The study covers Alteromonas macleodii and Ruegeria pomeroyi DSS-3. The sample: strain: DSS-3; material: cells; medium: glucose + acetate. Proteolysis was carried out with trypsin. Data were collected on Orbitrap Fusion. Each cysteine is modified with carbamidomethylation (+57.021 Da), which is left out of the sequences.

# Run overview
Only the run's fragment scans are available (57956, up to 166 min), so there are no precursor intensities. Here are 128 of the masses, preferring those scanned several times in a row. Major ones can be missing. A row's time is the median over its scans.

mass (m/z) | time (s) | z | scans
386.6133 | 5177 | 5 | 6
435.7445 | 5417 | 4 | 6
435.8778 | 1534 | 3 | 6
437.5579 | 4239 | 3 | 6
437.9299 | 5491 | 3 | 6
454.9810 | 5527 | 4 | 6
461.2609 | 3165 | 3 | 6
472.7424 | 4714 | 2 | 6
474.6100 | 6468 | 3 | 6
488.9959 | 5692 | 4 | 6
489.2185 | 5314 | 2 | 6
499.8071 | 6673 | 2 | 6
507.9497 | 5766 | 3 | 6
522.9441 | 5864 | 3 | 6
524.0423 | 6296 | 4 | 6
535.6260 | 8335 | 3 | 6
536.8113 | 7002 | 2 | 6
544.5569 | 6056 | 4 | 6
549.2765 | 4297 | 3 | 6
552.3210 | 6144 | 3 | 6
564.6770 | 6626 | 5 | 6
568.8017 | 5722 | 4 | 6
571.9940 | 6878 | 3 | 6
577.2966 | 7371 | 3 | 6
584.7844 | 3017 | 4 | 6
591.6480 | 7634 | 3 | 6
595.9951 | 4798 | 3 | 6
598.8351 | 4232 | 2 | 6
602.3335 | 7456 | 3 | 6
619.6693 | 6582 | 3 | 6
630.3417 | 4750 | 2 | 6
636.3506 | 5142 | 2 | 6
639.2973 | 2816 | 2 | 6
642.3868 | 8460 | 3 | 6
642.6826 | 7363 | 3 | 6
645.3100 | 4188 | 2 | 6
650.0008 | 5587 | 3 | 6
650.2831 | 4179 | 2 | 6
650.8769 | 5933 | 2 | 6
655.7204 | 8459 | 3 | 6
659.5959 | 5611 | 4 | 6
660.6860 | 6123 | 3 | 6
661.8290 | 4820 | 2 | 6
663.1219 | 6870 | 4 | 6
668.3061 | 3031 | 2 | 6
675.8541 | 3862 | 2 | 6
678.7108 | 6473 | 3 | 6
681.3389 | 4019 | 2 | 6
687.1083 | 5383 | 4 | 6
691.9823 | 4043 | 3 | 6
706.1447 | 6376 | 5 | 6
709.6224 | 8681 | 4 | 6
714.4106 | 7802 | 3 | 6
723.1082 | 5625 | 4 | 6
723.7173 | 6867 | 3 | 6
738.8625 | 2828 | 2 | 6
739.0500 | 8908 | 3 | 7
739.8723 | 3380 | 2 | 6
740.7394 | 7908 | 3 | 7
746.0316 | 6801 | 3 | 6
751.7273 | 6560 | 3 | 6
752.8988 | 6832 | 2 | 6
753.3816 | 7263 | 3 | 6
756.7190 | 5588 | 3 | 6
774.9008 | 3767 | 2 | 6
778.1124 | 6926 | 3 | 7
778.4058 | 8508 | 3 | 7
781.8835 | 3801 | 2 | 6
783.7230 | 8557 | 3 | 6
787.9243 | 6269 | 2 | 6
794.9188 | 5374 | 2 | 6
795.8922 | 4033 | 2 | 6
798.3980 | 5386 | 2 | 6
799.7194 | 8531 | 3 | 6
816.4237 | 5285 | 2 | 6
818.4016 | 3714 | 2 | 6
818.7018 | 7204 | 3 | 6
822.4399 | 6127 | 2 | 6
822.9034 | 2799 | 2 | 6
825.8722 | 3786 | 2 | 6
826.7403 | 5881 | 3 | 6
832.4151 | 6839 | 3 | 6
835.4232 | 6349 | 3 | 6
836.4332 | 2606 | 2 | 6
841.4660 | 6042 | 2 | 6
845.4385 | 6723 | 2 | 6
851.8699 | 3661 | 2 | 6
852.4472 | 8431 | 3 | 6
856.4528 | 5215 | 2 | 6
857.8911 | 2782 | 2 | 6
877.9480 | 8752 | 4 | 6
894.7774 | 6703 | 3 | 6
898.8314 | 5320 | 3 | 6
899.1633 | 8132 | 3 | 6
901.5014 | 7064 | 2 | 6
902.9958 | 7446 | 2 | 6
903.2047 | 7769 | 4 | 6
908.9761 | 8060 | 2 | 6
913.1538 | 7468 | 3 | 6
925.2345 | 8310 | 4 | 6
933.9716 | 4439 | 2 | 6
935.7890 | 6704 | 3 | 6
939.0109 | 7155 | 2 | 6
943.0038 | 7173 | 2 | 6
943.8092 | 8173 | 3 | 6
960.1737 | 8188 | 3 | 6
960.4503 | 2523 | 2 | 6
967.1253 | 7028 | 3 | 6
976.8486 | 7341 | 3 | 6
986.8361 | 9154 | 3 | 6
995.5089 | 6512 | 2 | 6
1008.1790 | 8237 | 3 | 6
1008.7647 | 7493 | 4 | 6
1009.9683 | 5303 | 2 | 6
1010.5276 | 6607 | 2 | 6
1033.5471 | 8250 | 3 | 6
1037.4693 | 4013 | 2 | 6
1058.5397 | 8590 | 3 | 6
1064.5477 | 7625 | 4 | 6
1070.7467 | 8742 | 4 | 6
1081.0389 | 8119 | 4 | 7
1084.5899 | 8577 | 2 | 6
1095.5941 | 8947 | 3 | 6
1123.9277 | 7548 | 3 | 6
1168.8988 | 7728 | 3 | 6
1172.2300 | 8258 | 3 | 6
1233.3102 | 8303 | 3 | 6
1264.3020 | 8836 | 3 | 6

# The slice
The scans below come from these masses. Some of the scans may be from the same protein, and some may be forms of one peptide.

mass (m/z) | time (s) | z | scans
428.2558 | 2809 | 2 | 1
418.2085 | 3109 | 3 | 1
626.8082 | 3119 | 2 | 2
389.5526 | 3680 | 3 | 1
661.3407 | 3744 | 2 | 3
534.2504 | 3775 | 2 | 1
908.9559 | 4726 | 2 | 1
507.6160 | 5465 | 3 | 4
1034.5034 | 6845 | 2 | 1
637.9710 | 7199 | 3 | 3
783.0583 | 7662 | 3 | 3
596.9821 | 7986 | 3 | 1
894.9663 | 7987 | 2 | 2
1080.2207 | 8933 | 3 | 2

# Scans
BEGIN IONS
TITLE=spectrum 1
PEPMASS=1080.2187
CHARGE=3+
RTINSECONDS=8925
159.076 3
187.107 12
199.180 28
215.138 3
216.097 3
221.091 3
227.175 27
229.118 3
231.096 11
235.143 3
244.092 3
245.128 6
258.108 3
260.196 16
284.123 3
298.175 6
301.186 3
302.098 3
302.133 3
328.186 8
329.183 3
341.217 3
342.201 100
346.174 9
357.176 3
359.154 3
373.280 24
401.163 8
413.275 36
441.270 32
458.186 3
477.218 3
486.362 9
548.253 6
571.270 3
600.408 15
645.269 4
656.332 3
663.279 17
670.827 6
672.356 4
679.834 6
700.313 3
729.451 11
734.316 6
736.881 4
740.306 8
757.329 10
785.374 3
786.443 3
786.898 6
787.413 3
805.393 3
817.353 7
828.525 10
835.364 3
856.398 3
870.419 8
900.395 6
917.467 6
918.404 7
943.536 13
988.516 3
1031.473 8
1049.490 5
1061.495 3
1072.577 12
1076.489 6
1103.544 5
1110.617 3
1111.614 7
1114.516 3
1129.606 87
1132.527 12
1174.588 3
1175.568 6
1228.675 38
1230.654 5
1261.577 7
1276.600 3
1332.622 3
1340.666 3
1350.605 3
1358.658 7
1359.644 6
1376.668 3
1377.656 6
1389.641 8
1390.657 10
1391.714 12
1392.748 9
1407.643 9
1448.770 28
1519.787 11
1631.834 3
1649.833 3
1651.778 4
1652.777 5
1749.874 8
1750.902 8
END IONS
Match: ILDVPFTMADATTLTEAGYVGEDVENIILK
Est. probability: 99%
Competing matches: none in contention
Fragment annotation: 199.180 a2; 215.138 internal-TL; 216.097 internal-EN-28; 221.091 internal-GY; 227.175 b2; 229.118 internal-LD; 231.096 internal-TE; 244.092 internal-EN; 245.128 internal-PF; 258.108 internal-ADA; 260.196 y2; 284.123 internal-TEA-18; 302.098 internal-GED; 302.133 internal-TEA; 328.186 internal-LDV; 341.217 internal-NII; 342.201 b3; 346.174 internal-PFT; 357.176 internal-ENI; 359.154 internal-ADAT; 373.280 y3; 401.163 internal-VGED; 413.275 a4; 441.270 b4; 458.186 internal-DVEN; 477.218 internal-PFTM; 486.362 y4; 548.253 internal-PFTMA; 600.408 y5; 663.279 internal-PFTMAD; 729.451 y6; 786.443 b7; 828.525 y7; 917.467 b8; 943.536 y8; 988.516 b9; 1072.577 y9; 1103.544 b10; 1111.614 y10-18; 1129.606 y10; 1174.588 b11; 1228.675 y11; 1358.658 b13-18; 1376.668 b13; 1391.714 y12; 1448.770 y13; 1519.787 y14; 1631.834 y15-17; 1749.874 y16

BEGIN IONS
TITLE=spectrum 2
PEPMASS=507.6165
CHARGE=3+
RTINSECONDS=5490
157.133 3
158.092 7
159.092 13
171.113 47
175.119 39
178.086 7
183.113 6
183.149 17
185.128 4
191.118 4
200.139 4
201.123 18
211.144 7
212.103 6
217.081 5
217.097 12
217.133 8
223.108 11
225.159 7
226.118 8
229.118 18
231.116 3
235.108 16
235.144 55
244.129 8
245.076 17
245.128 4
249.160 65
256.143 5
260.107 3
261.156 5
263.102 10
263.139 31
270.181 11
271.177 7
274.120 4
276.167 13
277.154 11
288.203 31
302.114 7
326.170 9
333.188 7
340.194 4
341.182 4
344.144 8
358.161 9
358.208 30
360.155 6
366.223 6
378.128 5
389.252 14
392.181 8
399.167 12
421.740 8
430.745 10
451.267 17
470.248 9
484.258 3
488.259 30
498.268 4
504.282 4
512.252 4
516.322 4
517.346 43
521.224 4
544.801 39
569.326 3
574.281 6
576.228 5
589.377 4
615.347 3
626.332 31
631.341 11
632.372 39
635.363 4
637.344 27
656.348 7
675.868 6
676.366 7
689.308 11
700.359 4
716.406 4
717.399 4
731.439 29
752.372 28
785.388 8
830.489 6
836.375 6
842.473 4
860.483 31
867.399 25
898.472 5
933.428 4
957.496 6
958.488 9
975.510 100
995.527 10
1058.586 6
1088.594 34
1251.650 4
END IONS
Match: GIVYIDEVDKITR
Est. probability: 99%
Competing matches: none in contention
Fragment annotation: 158.092 y1-17; 171.113 b2; 175.119 y1; 201.123 internal-ID-28; 217.081 internal-DE-28; 229.118 internal-ID; 235.144 internal-VY-28; 244.129 internal-DK; 245.076 internal-DE; 249.160 internal-YI-28; 263.139 internal-VY; 270.181 b3; 276.167 y2; 277.154 internal-YI; 344.144 internal-DEV; 358.161 internal-IDE; 366.223 y6^2; 389.252 y3; 392.181 internal-YID; 421.740 y7-18^2; 430.745 y7^2; 488.259 y8^2; 517.346 y4; 521.224 internal-YIDE; 544.801 y9^2; 615.347 y5-17; 626.332 y10^2; 632.372 y5; 675.868 y11^2; 676.366 y11^2 isotope; 731.439 y6; 842.473 y7-18; 860.483 y7; 957.496 y8-18; 958.488 y8-17; 975.510 y8; 1088.594 y9; 1251.650 y10

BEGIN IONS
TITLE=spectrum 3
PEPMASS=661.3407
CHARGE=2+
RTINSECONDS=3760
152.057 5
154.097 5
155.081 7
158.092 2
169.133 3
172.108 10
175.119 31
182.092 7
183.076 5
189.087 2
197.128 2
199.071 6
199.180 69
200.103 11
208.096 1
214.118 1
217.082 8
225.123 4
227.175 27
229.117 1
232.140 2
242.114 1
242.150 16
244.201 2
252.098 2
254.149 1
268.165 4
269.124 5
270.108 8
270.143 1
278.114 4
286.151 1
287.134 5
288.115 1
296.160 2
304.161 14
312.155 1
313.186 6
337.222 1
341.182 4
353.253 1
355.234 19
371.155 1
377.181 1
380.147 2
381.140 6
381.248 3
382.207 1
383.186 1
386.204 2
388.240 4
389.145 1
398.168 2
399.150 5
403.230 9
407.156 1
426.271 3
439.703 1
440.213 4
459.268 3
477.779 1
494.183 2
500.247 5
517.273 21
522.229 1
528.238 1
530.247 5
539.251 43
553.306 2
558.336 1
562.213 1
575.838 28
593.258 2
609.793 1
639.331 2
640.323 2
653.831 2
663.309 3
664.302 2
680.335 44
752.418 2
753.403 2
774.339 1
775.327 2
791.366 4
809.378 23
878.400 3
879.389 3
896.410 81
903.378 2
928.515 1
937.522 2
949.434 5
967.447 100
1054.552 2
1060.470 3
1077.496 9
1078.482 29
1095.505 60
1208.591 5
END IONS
Match: LLQASEYNVER
Est. probability: 99%
Competing matches: none in contention
Fragment annotation: 158.092 y1-17; 172.108 internal-QA-28; 175.119 y1; 189.087 internal-SE-28; 199.071 internal-SE-18; 199.180 a2; 200.103 internal-QA; 214.118 internal-NV; 217.082 internal-SE; 227.175 b2; 229.117 internal-VE; 242.150 internal-LQ; 278.114 internal-YN; 286.151 y2-18; 287.134 y2-17; 304.161 y2; 313.186 internal-LQA; 337.222 b3-18; 355.234 b3; 377.181 internal-YNV; 380.147 internal-SEY; 386.204 y3-17; 389.145 internal-EYN-18; 403.230 y3; 407.156 internal-EYN; 426.271 b4; 439.703 y7-18^2; 500.247 y4-17; 517.273 y4; 539.251 y9-18^2; 663.309 y5-17; 680.335 y5; 791.366 y6-18; 809.378 y6; 878.400 y7-18; 879.389 y7-17; 896.410 y7; 949.434 y8-18; 967.447 y8; 1077.496 y9-18; 1078.482 y9-17; 1095.505 y9; 1208.591 y10

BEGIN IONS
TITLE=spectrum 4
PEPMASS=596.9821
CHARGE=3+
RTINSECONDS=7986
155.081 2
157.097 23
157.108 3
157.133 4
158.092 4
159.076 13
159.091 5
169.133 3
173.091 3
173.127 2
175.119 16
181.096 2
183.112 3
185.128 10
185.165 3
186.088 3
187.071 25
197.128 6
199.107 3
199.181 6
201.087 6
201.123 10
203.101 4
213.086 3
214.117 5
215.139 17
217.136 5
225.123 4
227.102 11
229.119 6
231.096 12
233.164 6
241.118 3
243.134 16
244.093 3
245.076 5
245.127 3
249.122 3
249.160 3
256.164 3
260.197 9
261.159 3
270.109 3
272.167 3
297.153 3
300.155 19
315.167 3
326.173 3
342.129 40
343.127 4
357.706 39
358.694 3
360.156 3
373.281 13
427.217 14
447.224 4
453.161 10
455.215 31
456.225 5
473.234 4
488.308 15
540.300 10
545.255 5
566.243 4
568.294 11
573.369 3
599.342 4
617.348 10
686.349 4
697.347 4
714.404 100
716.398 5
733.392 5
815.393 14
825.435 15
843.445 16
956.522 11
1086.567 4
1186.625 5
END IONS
Match: GVGELFTELEPEDLLK
Est. probability: 99%
Competing matches: none in contention
Fragment annotation: 157.097 b2; 214.117 b3; 260.197 y2; 300.155 internal-GEL; 342.129 internal-PED; 357.706 y6^2; 373.281 y3; 447.224 internal-GELF; 455.215 internal-PEDL; 488.308 y4; 568.294 internal-PEDLL; 599.342 y5-18; 617.348 y5; 686.349 b7-18; 714.404 y6; 815.393 b8-18; 825.435 y7-18; 843.445 y7; 956.522 y8; 1186.625 y10

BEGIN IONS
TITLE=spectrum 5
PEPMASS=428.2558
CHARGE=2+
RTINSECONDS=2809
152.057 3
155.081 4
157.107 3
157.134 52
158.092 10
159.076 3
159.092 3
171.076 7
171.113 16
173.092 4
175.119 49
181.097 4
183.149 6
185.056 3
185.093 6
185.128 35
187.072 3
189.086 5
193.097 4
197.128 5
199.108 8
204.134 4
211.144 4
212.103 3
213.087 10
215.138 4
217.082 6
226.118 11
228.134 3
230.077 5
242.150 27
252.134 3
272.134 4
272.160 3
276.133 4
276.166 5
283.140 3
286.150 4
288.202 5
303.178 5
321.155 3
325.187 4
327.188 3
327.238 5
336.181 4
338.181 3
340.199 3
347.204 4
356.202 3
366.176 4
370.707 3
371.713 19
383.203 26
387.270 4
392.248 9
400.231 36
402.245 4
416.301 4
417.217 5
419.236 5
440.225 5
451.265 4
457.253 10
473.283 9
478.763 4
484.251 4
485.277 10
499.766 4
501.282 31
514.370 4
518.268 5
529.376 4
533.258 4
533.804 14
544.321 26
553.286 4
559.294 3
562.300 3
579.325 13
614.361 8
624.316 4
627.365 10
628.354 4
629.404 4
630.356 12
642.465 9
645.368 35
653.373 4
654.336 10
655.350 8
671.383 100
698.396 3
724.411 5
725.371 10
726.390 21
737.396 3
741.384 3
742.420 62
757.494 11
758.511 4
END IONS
Match: LAGLTPQR
Est. probability: 99%
Competing matches: none in contention
Fragment annotation: 157.107 y1-18; 157.134 a2; 158.092 y1-17; 171.113 internal-GL; 175.119 y1; 181.097 internal-TP-18; 185.128 b2; 197.128 internal-LT-18; 199.108 internal-TP; 215.138 internal-LT; 226.118 internal-PQ; 242.150 b3; 272.160 internal-GLT; 286.150 y2-17; 303.178 y2; 327.188 y6-18^2; 371.713 y7^2; 383.203 y3-17; 400.231 y3; 484.251 y4-17; 501.282 y4; 614.361 y5; 653.373 y6-18; 671.383 y6; 724.411 y7-18; 742.420 y7

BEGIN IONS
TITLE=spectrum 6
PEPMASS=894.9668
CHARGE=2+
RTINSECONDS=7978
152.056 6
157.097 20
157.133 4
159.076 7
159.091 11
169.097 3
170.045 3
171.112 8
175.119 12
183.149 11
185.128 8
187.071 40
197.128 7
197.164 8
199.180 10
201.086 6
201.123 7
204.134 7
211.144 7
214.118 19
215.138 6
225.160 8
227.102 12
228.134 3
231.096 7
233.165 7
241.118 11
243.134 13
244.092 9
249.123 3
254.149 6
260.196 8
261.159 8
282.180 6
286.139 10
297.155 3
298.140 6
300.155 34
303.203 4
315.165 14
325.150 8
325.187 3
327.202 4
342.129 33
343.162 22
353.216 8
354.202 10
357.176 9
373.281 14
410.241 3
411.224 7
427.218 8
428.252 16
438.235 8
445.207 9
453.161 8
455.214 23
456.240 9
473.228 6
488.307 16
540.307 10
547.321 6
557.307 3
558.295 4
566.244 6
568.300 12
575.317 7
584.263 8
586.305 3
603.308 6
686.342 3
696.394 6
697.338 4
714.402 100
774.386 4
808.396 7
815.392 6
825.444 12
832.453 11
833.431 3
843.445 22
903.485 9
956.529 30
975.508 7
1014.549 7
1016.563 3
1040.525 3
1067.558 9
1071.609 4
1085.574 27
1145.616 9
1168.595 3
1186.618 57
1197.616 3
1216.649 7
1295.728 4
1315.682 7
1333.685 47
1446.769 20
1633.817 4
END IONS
The same neutral mass as scan 4, at another charge and at about the same time. Recurring here: scan 4's b3, y2, y3, y4, y6, y7, y8 and y10.
Match: GVGELFTELEPEDLLK
Est. probability: 99%
Competing matches: none in contention
Fragment annotation: 157.097 b2; 159.076 internal-GE-28; 187.071 internal-GE; 214.118 b3; 215.138 internal-EL-28; 227.102 internal-EP; 231.096 internal-TE; 233.165 internal-LF-28; 243.134 internal-EL; 249.123 internal-FT; 260.196 y2; 261.159 internal-LF; 286.139 internal-VGE; 300.155 internal-GEL; 315.165 a4; 325.150 b4-18; 342.129 internal-PED; 343.162 b4; 373.281 y3; 428.252 a5; 438.235 b5-18; 455.214 internal-PEDL; 456.240 b5; 488.307 y4; 568.300 internal-PEDLL; 575.317 a6; 603.308 b6; 696.394 y6-18; 714.402 y6; 815.392 b8-18; 843.445 y7; 956.529 y8; 1067.558 y9-18; 1085.574 y9; 1186.618 y10; 1315.682 y11-18; 1333.685 y11; 1446.769 y12

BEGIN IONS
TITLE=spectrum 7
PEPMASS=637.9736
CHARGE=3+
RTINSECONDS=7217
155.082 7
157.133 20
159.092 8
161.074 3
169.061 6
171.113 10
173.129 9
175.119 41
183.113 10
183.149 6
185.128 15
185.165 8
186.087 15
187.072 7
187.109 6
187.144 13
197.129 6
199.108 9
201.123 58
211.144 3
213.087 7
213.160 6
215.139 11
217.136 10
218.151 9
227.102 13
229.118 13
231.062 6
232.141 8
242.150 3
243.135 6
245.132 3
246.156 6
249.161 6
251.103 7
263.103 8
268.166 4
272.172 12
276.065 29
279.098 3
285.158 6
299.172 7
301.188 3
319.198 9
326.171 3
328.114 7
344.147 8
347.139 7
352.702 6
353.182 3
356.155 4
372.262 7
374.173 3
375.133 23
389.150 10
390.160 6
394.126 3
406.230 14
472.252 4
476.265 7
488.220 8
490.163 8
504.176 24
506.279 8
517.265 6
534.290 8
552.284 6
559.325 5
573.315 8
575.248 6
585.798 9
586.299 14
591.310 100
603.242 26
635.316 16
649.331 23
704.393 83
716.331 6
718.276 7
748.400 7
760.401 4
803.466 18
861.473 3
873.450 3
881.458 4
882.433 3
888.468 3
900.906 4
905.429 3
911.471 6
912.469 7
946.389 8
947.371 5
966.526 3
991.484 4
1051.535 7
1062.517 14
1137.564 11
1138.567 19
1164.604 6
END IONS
Match: DICDVLDDYVIGQSTAK
Est. probability: 99%
Competing matches: none in contention
Fragment annotation: 201.123 a2; 218.151 y2; 229.118 b2; 299.172 internal-IGQ; 301.188 y3-18; 319.198 y3; 344.147 internal-LDD; 352.702 y7^2; 375.133 internal-CDV; 389.150 b3; 394.126 internal-DDY; 406.230 y4; 488.220 internal-ICDV; 504.176 b4; 517.265 y5-17; 534.290 y5; 575.248 a5; 591.310 y6; 603.242 b5; 704.393 y7; 716.331 b6; 803.466 y8; 946.389 b8; 966.526 y9
Looks chimeric with: GMGAAVGQVPEYIEMVTR, 3+, precursor 636.65. Ions: 175.119 y1; 506.279 y4; 635.316 y5; 748.400 y6; 911.471 y7; 1137.564 y9

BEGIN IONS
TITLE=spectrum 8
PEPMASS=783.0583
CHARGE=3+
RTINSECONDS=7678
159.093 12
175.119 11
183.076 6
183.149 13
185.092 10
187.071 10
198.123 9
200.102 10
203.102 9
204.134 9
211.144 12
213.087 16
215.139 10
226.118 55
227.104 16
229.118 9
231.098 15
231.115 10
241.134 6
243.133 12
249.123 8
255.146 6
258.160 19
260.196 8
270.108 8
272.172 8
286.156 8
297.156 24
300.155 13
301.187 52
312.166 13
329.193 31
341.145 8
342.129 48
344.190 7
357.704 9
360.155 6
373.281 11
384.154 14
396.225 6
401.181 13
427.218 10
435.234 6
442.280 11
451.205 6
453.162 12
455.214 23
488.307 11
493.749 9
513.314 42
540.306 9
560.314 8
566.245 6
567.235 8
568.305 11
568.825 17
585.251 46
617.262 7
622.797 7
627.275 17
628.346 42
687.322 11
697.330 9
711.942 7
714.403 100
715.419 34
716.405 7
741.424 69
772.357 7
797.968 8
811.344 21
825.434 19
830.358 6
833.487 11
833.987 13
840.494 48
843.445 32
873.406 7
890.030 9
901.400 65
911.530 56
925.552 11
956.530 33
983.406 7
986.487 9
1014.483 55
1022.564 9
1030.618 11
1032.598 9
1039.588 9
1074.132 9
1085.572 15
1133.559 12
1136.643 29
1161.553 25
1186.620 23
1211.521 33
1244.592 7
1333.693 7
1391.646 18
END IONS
Compared with scan 4, this peptide measures about 558.23 Da heavier. The peaks in common include that scan's y2, y3, y4, y6, y6^2, y7, y8 and y10. Moved by the same mass: that scan's b3 to 772.357 (b8 here).
Match: ASDERGVGELFTELEPEDLLK
Est. probability: 99%
Competing matches: none in contention
Fragment annotation: 260.196 y2; 300.155 internal-GEL; 342.129 internal-PED; 357.704 y6^2; 373.281 y3; 451.205 b9^2; 455.214 internal-PEDL; 488.307 y4; 622.797 b12-18^2; 687.322 b13-18^2; 697.330 b7-18; 714.403 y6; 772.357 b8; 825.434 y7-18; 843.445 y7; 873.406 a9; 901.400 b9; 956.530 y8; 986.487 a10; 1014.483 b10; 1085.572 y9; 1133.559 a11; 1161.553 b11; 1186.620 y10; 1244.592 b12-18; 1333.693 y11; 1391.646 b13
Looks chimeric with: WVDPEPDGSLDPQAVLDAIGPR, 3+, precursor 783.06. Ions: 175.119 y1; 272.172 y2; 286.156 b2; 329.193 y3; 401.181 b3; 442.280 y4; 513.314 y5; 627.275 b5; 741.424 y7; 840.494 y8; 911.530 y9; 983.406 b9; 1039.588 y10; 1136.643 y11; 1211.521 b11

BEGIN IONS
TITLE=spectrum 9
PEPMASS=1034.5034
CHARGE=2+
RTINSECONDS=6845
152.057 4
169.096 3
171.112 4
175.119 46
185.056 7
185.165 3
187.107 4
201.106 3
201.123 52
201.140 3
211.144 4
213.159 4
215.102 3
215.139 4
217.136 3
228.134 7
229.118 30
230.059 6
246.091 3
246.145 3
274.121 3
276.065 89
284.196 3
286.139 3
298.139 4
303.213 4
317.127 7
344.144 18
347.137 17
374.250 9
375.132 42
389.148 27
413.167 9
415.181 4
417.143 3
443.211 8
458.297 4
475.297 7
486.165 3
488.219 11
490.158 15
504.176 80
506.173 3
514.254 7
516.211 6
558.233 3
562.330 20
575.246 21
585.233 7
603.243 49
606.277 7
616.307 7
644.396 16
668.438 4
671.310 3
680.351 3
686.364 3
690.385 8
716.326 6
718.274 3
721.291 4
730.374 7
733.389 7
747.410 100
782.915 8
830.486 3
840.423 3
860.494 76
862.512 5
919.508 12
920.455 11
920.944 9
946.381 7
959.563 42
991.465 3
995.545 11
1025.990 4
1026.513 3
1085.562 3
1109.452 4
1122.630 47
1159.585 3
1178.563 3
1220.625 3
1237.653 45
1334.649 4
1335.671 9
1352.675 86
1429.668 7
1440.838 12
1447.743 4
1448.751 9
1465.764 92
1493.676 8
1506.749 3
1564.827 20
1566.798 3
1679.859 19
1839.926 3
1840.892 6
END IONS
Relative to scan 7, this peptide measures about 156.09 Da heavier. Shared peaks include scan 7's b2, b3, b4, b5, b6 and b8. Shifted by that mass: that scan's y2 to 374.250 (y3 here), y3 to 475.297 (y4 here), y4 to 562.330 (y5 here), y5 to 690.385 (y6 here), y6 to 747.410 (y7 here).
Match: DICDVLDDYVIGQSTAKR
Est. probability: 99%
Competing matches: none in contention
Fragment annotation: 171.112 internal-IG; 175.119 y1; 185.165 internal-VL-28; 187.107 internal-DV-28; 201.123 a2; 213.159 internal-VL; 215.102 internal-DV; 229.118 b2; 274.121 internal-IC; 276.065 internal-CD; 303.213 y2; 344.144 internal-LDD; 374.250 y3; 375.132 internal-CDV; 389.148 b3; 443.211 internal-DVLD; 475.297 y4; 486.165 b4-18; 488.219 internal-ICDV; 504.176 b4; 562.330 y5; 575.246 a5; 585.233 b5-18; 603.243 b5; 690.385 y6; 716.326 b6; 733.389 y13^2; 747.410 y7; 782.915 y14^2; 860.494 y8; 920.455 y16^2; 946.381 b8; 959.563 y9; 1025.990 prec-17^2; 1109.452 b9; 1122.630 y10; 1220.625 y11-17; 1237.653 y11; 1352.675 y12; 1447.743 y13-18; 1465.764 y13; 1564.827 y14; 1679.859 y15

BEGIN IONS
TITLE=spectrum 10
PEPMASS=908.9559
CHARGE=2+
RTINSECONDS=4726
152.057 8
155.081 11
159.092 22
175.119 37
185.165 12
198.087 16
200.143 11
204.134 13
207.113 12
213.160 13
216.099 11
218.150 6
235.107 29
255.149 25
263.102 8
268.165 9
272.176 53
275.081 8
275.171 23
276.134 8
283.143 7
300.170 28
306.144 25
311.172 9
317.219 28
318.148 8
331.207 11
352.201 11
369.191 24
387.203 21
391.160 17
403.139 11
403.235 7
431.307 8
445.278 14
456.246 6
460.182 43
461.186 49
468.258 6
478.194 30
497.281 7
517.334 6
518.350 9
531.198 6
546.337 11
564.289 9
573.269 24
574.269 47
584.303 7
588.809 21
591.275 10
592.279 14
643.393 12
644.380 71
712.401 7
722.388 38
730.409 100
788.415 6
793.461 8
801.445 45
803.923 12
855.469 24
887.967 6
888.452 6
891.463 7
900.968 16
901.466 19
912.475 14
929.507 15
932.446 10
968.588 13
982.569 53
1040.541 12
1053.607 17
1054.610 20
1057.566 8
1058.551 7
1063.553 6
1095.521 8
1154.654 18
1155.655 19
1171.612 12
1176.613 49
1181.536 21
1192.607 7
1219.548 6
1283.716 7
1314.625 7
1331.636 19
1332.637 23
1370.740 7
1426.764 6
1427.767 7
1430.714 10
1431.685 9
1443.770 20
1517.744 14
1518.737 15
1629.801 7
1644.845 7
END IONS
Match: WLSVCNQQAPSTGLGAK
Est. probability: 99%
Competing matches: none in contention
Fragment annotation: 159.092 imm. W; 218.150 y2; 272.176 a2; 275.171 y3; 300.170 b2; 369.191 b3-18; 387.203 b3; 403.139 internal-CNQ; 445.278 y5; 456.246 y10-18^2; 461.186 internal-SVCN; 468.258 b4-18; 531.198 internal-CNQQ; 712.401 y8-18; 730.409 y8; 801.445 y9; 912.475 y10-17; 929.507 y10; 1040.541 y11-17; 1057.566 y11; 1171.612 y12; 1314.625 y13-17; 1331.636 y13; 1332.637 y13 isotope; 1430.714 y14; 1517.744 y15; 1518.737 y15 isotope
Looks chimeric with: ATDTGSQTAPLEAQLGVR, 2+, precursor 907.96. Ions: 175.119 y1; 331.207 y3; 643.393 y6; 982.569 y9; 1053.607 y10; 1154.654 y11; 1426.764 y14

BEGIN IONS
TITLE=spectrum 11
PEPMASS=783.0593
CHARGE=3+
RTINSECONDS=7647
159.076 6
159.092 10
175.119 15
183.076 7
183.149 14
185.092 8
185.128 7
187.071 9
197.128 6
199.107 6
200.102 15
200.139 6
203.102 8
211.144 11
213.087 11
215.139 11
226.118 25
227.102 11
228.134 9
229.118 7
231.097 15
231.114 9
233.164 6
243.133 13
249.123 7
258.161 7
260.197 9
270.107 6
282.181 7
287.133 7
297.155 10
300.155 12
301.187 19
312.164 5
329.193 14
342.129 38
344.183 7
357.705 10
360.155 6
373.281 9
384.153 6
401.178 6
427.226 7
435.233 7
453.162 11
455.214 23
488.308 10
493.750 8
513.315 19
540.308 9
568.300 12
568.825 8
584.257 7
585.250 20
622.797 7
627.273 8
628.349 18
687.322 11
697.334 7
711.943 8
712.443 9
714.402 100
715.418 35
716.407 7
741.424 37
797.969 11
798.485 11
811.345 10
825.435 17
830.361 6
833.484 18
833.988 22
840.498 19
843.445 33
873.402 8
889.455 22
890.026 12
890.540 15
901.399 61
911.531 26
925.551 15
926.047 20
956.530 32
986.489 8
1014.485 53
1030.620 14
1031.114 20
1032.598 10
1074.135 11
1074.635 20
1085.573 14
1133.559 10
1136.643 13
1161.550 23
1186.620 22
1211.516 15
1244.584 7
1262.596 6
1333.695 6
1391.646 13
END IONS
The same precursor as scan 8. Shared peaks include that scan's y4, y6, y6^2, y7, y8, y9, y10 and y11.
Match: ASDERGVGELFTELEPEDLLK
Est. probability: 99%
Competing matches: none in contention
Fragment annotation: 159.076 b2; 260.197 y2; 300.155 internal-GEL; 342.129 internal-PED; 344.183 internal-TEL; 357.705 y6^2; 373.281 y3; 401.178 internal-DER; 455.214 internal-PEDL; 488.308 y4; 568.300 internal-PEDLL; 622.797 b12-18^2; 687.322 b13-18^2; 714.402 y6; 825.435 y7-18; 843.445 y7; 873.402 a9; 901.399 b9; 956.530 y8; 986.489 a10; 1014.485 b10; 1085.573 y9; 1133.559 a11; 1161.550 b11; 1186.620 y10; 1244.584 b12-18; 1262.596 b12; 1333.695 y11; 1391.646 b13

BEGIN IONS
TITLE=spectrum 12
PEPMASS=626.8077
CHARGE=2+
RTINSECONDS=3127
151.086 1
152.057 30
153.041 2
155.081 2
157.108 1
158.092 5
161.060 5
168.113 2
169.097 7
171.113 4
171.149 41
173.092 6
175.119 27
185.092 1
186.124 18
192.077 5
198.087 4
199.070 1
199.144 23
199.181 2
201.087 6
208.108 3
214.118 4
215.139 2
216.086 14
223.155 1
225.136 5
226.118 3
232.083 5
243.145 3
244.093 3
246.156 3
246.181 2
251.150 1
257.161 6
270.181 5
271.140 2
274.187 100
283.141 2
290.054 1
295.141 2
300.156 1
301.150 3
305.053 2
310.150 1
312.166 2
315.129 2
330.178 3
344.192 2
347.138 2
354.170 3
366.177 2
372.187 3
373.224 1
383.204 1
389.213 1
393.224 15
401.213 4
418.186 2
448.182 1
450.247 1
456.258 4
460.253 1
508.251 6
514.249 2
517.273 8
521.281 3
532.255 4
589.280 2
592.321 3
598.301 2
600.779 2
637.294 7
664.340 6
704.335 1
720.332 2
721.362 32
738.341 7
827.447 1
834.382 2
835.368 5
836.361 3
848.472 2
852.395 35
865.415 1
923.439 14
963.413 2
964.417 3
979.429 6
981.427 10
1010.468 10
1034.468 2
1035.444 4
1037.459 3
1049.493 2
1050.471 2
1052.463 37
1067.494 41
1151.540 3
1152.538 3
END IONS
Match: GKGSAMGFGADVR
Est. probability: 99%
Competing matches: none in contention
Fragment annotation: 157.108 y1-18; 158.092 y1-17; 168.113 b2-18; 169.097 b2-17; 175.119 y1; 186.124 b2; 225.136 b3-18; 226.118 b3-17; 243.145 b3; 244.093 internal-GAD; 257.161 y2-17; 274.187 y2; 295.141 b7^2; 312.166 b4-18; 330.178 b4; 344.192 internal-KGSA; 347.138 internal-GSAM; 372.187 y3-17; 383.204 b5-18; 389.213 y3; 401.213 b5; 460.253 y4; 514.249 b6-18; 517.273 y5; 532.255 b6; 589.280 b7; 598.301 y12^2; 664.340 y6; 704.335 y7-17; 721.362 y7; 835.368 y8-17; 852.395 y8; 923.439 y9; 979.429 b11; 1010.468 y10; 1050.471 y11-17; 1067.494 y11
Looks chimeric with: VVAENTEDFAR, 2+, precursor 625.80. Ions: 199.144 b2; 246.156 y2; 270.181 b3; 393.224 y3; 508.251 y4; 637.294 y5; 738.341 y6; 981.427 y8; 1052.463 y9

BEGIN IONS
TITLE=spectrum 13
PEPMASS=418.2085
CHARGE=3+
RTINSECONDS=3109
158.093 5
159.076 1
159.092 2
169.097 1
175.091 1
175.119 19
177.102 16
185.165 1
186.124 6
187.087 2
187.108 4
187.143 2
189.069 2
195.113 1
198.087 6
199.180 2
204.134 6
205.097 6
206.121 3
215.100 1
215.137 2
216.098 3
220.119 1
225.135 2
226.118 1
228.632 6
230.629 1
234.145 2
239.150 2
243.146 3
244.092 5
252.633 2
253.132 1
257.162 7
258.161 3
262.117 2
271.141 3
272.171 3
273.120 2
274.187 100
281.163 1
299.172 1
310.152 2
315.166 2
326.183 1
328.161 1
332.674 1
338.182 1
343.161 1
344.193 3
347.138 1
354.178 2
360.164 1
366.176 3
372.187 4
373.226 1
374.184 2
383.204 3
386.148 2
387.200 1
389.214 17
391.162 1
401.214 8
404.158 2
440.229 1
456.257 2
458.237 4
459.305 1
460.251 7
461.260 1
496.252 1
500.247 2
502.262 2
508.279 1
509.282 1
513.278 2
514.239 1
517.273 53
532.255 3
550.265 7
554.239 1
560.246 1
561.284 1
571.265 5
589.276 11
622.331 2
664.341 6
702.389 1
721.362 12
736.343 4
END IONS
The same neutral mass as scan 12, in a different charge state and at about the same time. Recurring here: scan 12's b7, y1, y2, y3, y4, y5, y6 and y7.
Match: GKGSAMGFGADVR
Est. probability: 99%
Competing matches: none in contention
Fragment annotation: 158.093 y1-17; 159.076 internal-SA; 169.097 b2-17; 175.119 y1; 177.102 internal-GF-28; 186.124 b2; 189.069 internal-MG; 195.113 y3^2; 198.087 internal-GSA-18; 205.097 internal-GF; 216.098 internal-GSA; 225.135 b3-18; 226.118 b3-17; 230.629 y4^2; 243.146 b3; 244.092 internal-GAD; 257.162 y2-17; 262.117 internal-GFG; 274.187 y2; 332.674 y6^2; 343.161 internal-GADV; 344.193 internal-KGSA; 347.138 internal-GSAM; 360.164 b8-17^2; 372.187 y3-17; 383.204 b5-18; 389.214 y3; 391.162 internal-FGAD; 401.214 b5; 460.251 y4; 500.247 y5-17; 514.239 b6-18; 517.273 y5; 532.255 b6; 561.284 a7; 571.265 b7-18; 589.276 b7; 664.341 y6; 721.362 y7; 736.343 b8

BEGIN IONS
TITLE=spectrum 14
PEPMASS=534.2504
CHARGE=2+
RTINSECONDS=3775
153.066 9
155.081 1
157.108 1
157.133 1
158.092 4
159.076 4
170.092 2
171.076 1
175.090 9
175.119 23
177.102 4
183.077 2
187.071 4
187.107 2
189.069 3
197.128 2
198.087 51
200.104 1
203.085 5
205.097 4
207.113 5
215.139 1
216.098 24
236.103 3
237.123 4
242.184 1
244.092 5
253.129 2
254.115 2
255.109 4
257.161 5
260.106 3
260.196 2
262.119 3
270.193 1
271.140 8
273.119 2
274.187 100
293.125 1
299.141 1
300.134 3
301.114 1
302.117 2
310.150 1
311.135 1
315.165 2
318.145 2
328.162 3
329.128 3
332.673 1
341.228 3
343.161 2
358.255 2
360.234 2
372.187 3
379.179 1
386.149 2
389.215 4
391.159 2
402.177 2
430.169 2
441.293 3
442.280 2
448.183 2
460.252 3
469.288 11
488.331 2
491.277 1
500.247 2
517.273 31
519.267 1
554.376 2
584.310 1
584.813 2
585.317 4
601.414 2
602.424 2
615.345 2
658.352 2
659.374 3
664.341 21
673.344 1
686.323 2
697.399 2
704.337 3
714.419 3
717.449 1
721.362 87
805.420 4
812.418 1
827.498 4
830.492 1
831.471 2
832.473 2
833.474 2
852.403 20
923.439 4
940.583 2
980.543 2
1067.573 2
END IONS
Compared with scan 12, the neutral mass is about 185.11 Da lighter. Recurring here: that scan's y2, y3, y4, y5, y6, y7, y8 and y9. Shifted by that mass: scan 12's b5 to 216.098 (b3 here).
Match: GSAMGFGADVR
Est. probability: 99%
Competing matches: none in contention
Fragment annotation: 157.108 y1-18; 158.092 y1-17; 159.076 internal-SA; 175.090 internal-AM-28; 175.119 y1; 177.102 internal-GF-28; 187.071 internal-AD; 189.069 internal-MG; 198.087 b3-18; 203.085 internal-AM; 205.097 internal-GF; 216.098 b3; 244.092 internal-GAD; 257.161 y2-17; 260.106 internal-AMG; 262.119 internal-GFG; 274.187 y2; 329.128 b4-18; 332.673 y6^2; 343.161 internal-GADV; 372.187 y3-17; 386.149 b5-18; 389.215 y3; 391.159 internal-FGAD; 460.252 y4; 500.247 y5-17; 517.273 y5; 664.341 y6; 704.337 y7-17; 721.362 y7; 852.403 y8; 923.439 y9

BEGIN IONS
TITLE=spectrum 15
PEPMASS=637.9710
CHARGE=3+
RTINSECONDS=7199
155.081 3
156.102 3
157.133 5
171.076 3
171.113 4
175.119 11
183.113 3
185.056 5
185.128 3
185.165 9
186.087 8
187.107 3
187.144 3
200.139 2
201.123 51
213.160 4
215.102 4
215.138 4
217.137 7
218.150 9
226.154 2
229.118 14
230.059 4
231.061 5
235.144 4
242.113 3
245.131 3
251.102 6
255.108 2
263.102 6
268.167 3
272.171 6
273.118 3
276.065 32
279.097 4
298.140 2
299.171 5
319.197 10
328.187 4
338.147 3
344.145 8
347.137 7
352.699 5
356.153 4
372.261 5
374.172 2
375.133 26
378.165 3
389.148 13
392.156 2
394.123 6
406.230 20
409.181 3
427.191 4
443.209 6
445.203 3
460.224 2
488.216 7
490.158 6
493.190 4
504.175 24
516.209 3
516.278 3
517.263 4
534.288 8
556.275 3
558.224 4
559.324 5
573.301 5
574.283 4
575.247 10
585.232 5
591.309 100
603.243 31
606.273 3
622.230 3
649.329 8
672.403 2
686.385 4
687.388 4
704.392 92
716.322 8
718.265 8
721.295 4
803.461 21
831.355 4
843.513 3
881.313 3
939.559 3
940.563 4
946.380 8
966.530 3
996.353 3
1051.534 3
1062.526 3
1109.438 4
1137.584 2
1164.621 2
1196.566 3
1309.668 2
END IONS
Same precursor as scan 7 and at about the same time. The peaks in common include that scan's y3, y4, y5, y6, y7, y7^2, y8 and y9.
Match: DICDVLDDYVIGQSTAK
Est. probability: 99%
Competing matches: none in contention
Fragment annotation: 171.113 internal-IG; 185.165 internal-VL-28; 186.087 internal-GQ; 187.107 internal-DV-28; 200.139 y2-18; 201.123 a2; 213.160 internal-VL; 215.102 internal-DV; 218.150 y2; 229.118 b2; 231.061 internal-DD; 251.102 internal-DY-28; 255.108 internal-GQS-18; 273.118 internal-GQS; 276.065 internal-CD; 279.097 internal-DY; 299.171 internal-IGQ; 319.197 y3; 328.187 internal-DVL; 344.145 internal-LDD; 352.699 y7^2; 375.133 internal-CDV; 378.165 internal-DYV; 389.148 b3; 394.123 internal-DDY; 406.230 y4; 488.216 internal-ICDV; 493.190 internal-DDYV; 504.175 b4; 516.278 y5-18; 517.263 y5-17; 534.288 y5; 573.301 y6-18; 574.283 y6-17; 575.247 a5; 585.232 b5-18; 591.309 y6; 603.243 b5; 686.385 y7-18; 704.392 y7; 716.322 b6; 803.461 y8; 831.355 b7; 946.380 b8; 966.530 y9; 1109.438 b9; 1309.668 y12

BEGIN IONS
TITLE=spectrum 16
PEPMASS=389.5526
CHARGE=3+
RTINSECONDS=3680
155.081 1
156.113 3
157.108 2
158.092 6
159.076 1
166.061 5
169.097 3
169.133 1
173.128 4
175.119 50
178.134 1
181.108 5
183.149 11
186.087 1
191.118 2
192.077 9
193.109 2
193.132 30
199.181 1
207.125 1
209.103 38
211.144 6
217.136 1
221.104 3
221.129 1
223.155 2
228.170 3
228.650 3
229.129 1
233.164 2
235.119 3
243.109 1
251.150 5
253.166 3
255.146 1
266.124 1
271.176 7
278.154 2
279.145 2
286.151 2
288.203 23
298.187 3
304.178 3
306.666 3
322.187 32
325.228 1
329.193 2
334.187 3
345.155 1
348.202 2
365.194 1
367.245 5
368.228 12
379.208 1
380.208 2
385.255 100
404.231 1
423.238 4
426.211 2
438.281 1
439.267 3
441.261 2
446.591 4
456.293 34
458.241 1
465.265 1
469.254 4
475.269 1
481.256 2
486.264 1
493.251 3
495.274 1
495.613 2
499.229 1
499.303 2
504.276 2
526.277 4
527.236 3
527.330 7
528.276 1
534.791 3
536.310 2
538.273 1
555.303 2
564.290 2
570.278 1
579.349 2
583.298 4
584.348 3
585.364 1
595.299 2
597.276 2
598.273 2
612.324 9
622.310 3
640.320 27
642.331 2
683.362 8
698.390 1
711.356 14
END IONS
Match: AHLFGGGAAPLR
Est. probability: 99%
Competing matches: none in contention
Fragment annotation: 157.108 y1-18; 158.092 y1-17; 169.097 internal-AP; 175.119 y1; 181.108 a2; 183.149 internal-PL-28; 186.087 internal-GGA; 193.132 y3^2; 209.103 b2; 211.144 internal-PL; 223.155 internal-HL-28; 228.650 y4^2; 243.109 internal-GGGA; 251.150 internal-HL; 271.176 y2-17; 288.203 y2; 304.178 b3-18; 322.187 b3; 367.245 y3-18; 368.228 y3-17; 385.255 y3; 423.238 y9^2; 438.281 y4-18; 439.267 y4-17; 441.261 a4; 456.293 y4; 469.254 b4; 526.277 b5; 527.330 y5; 555.303 a6; 583.298 b6; 584.348 y6; 612.324 a7; 622.310 b7-18; 640.320 b7; 683.362 a8; 698.390 y8; 711.356 b8

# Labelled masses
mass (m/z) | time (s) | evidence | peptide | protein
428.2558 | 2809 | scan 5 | LAGLTPQR | MmgE/PrpD family protein (Q5LRN0)
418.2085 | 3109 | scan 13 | GKGSAMGFGADVR | clpX
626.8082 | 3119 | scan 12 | GKGSAMGFGADVR | clpX
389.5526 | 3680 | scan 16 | AHLFGGGAAPLR | MmgE/PrpD family protein (Q5LRN0)
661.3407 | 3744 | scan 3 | LLQASEYNVER | clpX
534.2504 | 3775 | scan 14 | GSAMGFGADVR | clpX
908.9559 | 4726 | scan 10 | WLSVCNQQAPSTGLGAK | MmgE/PrpD family protein (Q5LRN0)
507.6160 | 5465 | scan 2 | GIVYIDEVDKITR | clpX
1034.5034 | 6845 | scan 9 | DICDVLDDYVIGQSTAKR | clpX
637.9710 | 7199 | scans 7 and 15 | DICDVLDDYVIGQSTAK | clpX
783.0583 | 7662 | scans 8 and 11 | ASDERGVGELFTELEPEDLLK | clpX
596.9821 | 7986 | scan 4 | GVGELFTELEPEDLLK | clpX
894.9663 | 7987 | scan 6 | GVGELFTELEPEDLLK | clpX
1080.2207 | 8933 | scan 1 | ILDVPFTMADATTLTEAGYVGEDVENIILK | clpX

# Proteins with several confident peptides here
- Scans 1, 2, 3, 4, 6, 7, 8, 9, 11, 12, 13, 14 and 15: 9 peptides of ATP-dependent Clp protease ATP-binding subunit ClpX (clpX, Q5LUP9). These scans cover residues 68-85, 135-175, 179-191 and 262-295 of its 422 residues.
- Scans 5, 10 and 16: 3 peptides of MmgE/PrpD family protein (SPO2095, Q5LRN0). These scans cover residues 62-73, 166-173 and 296-312 of its 431 residues.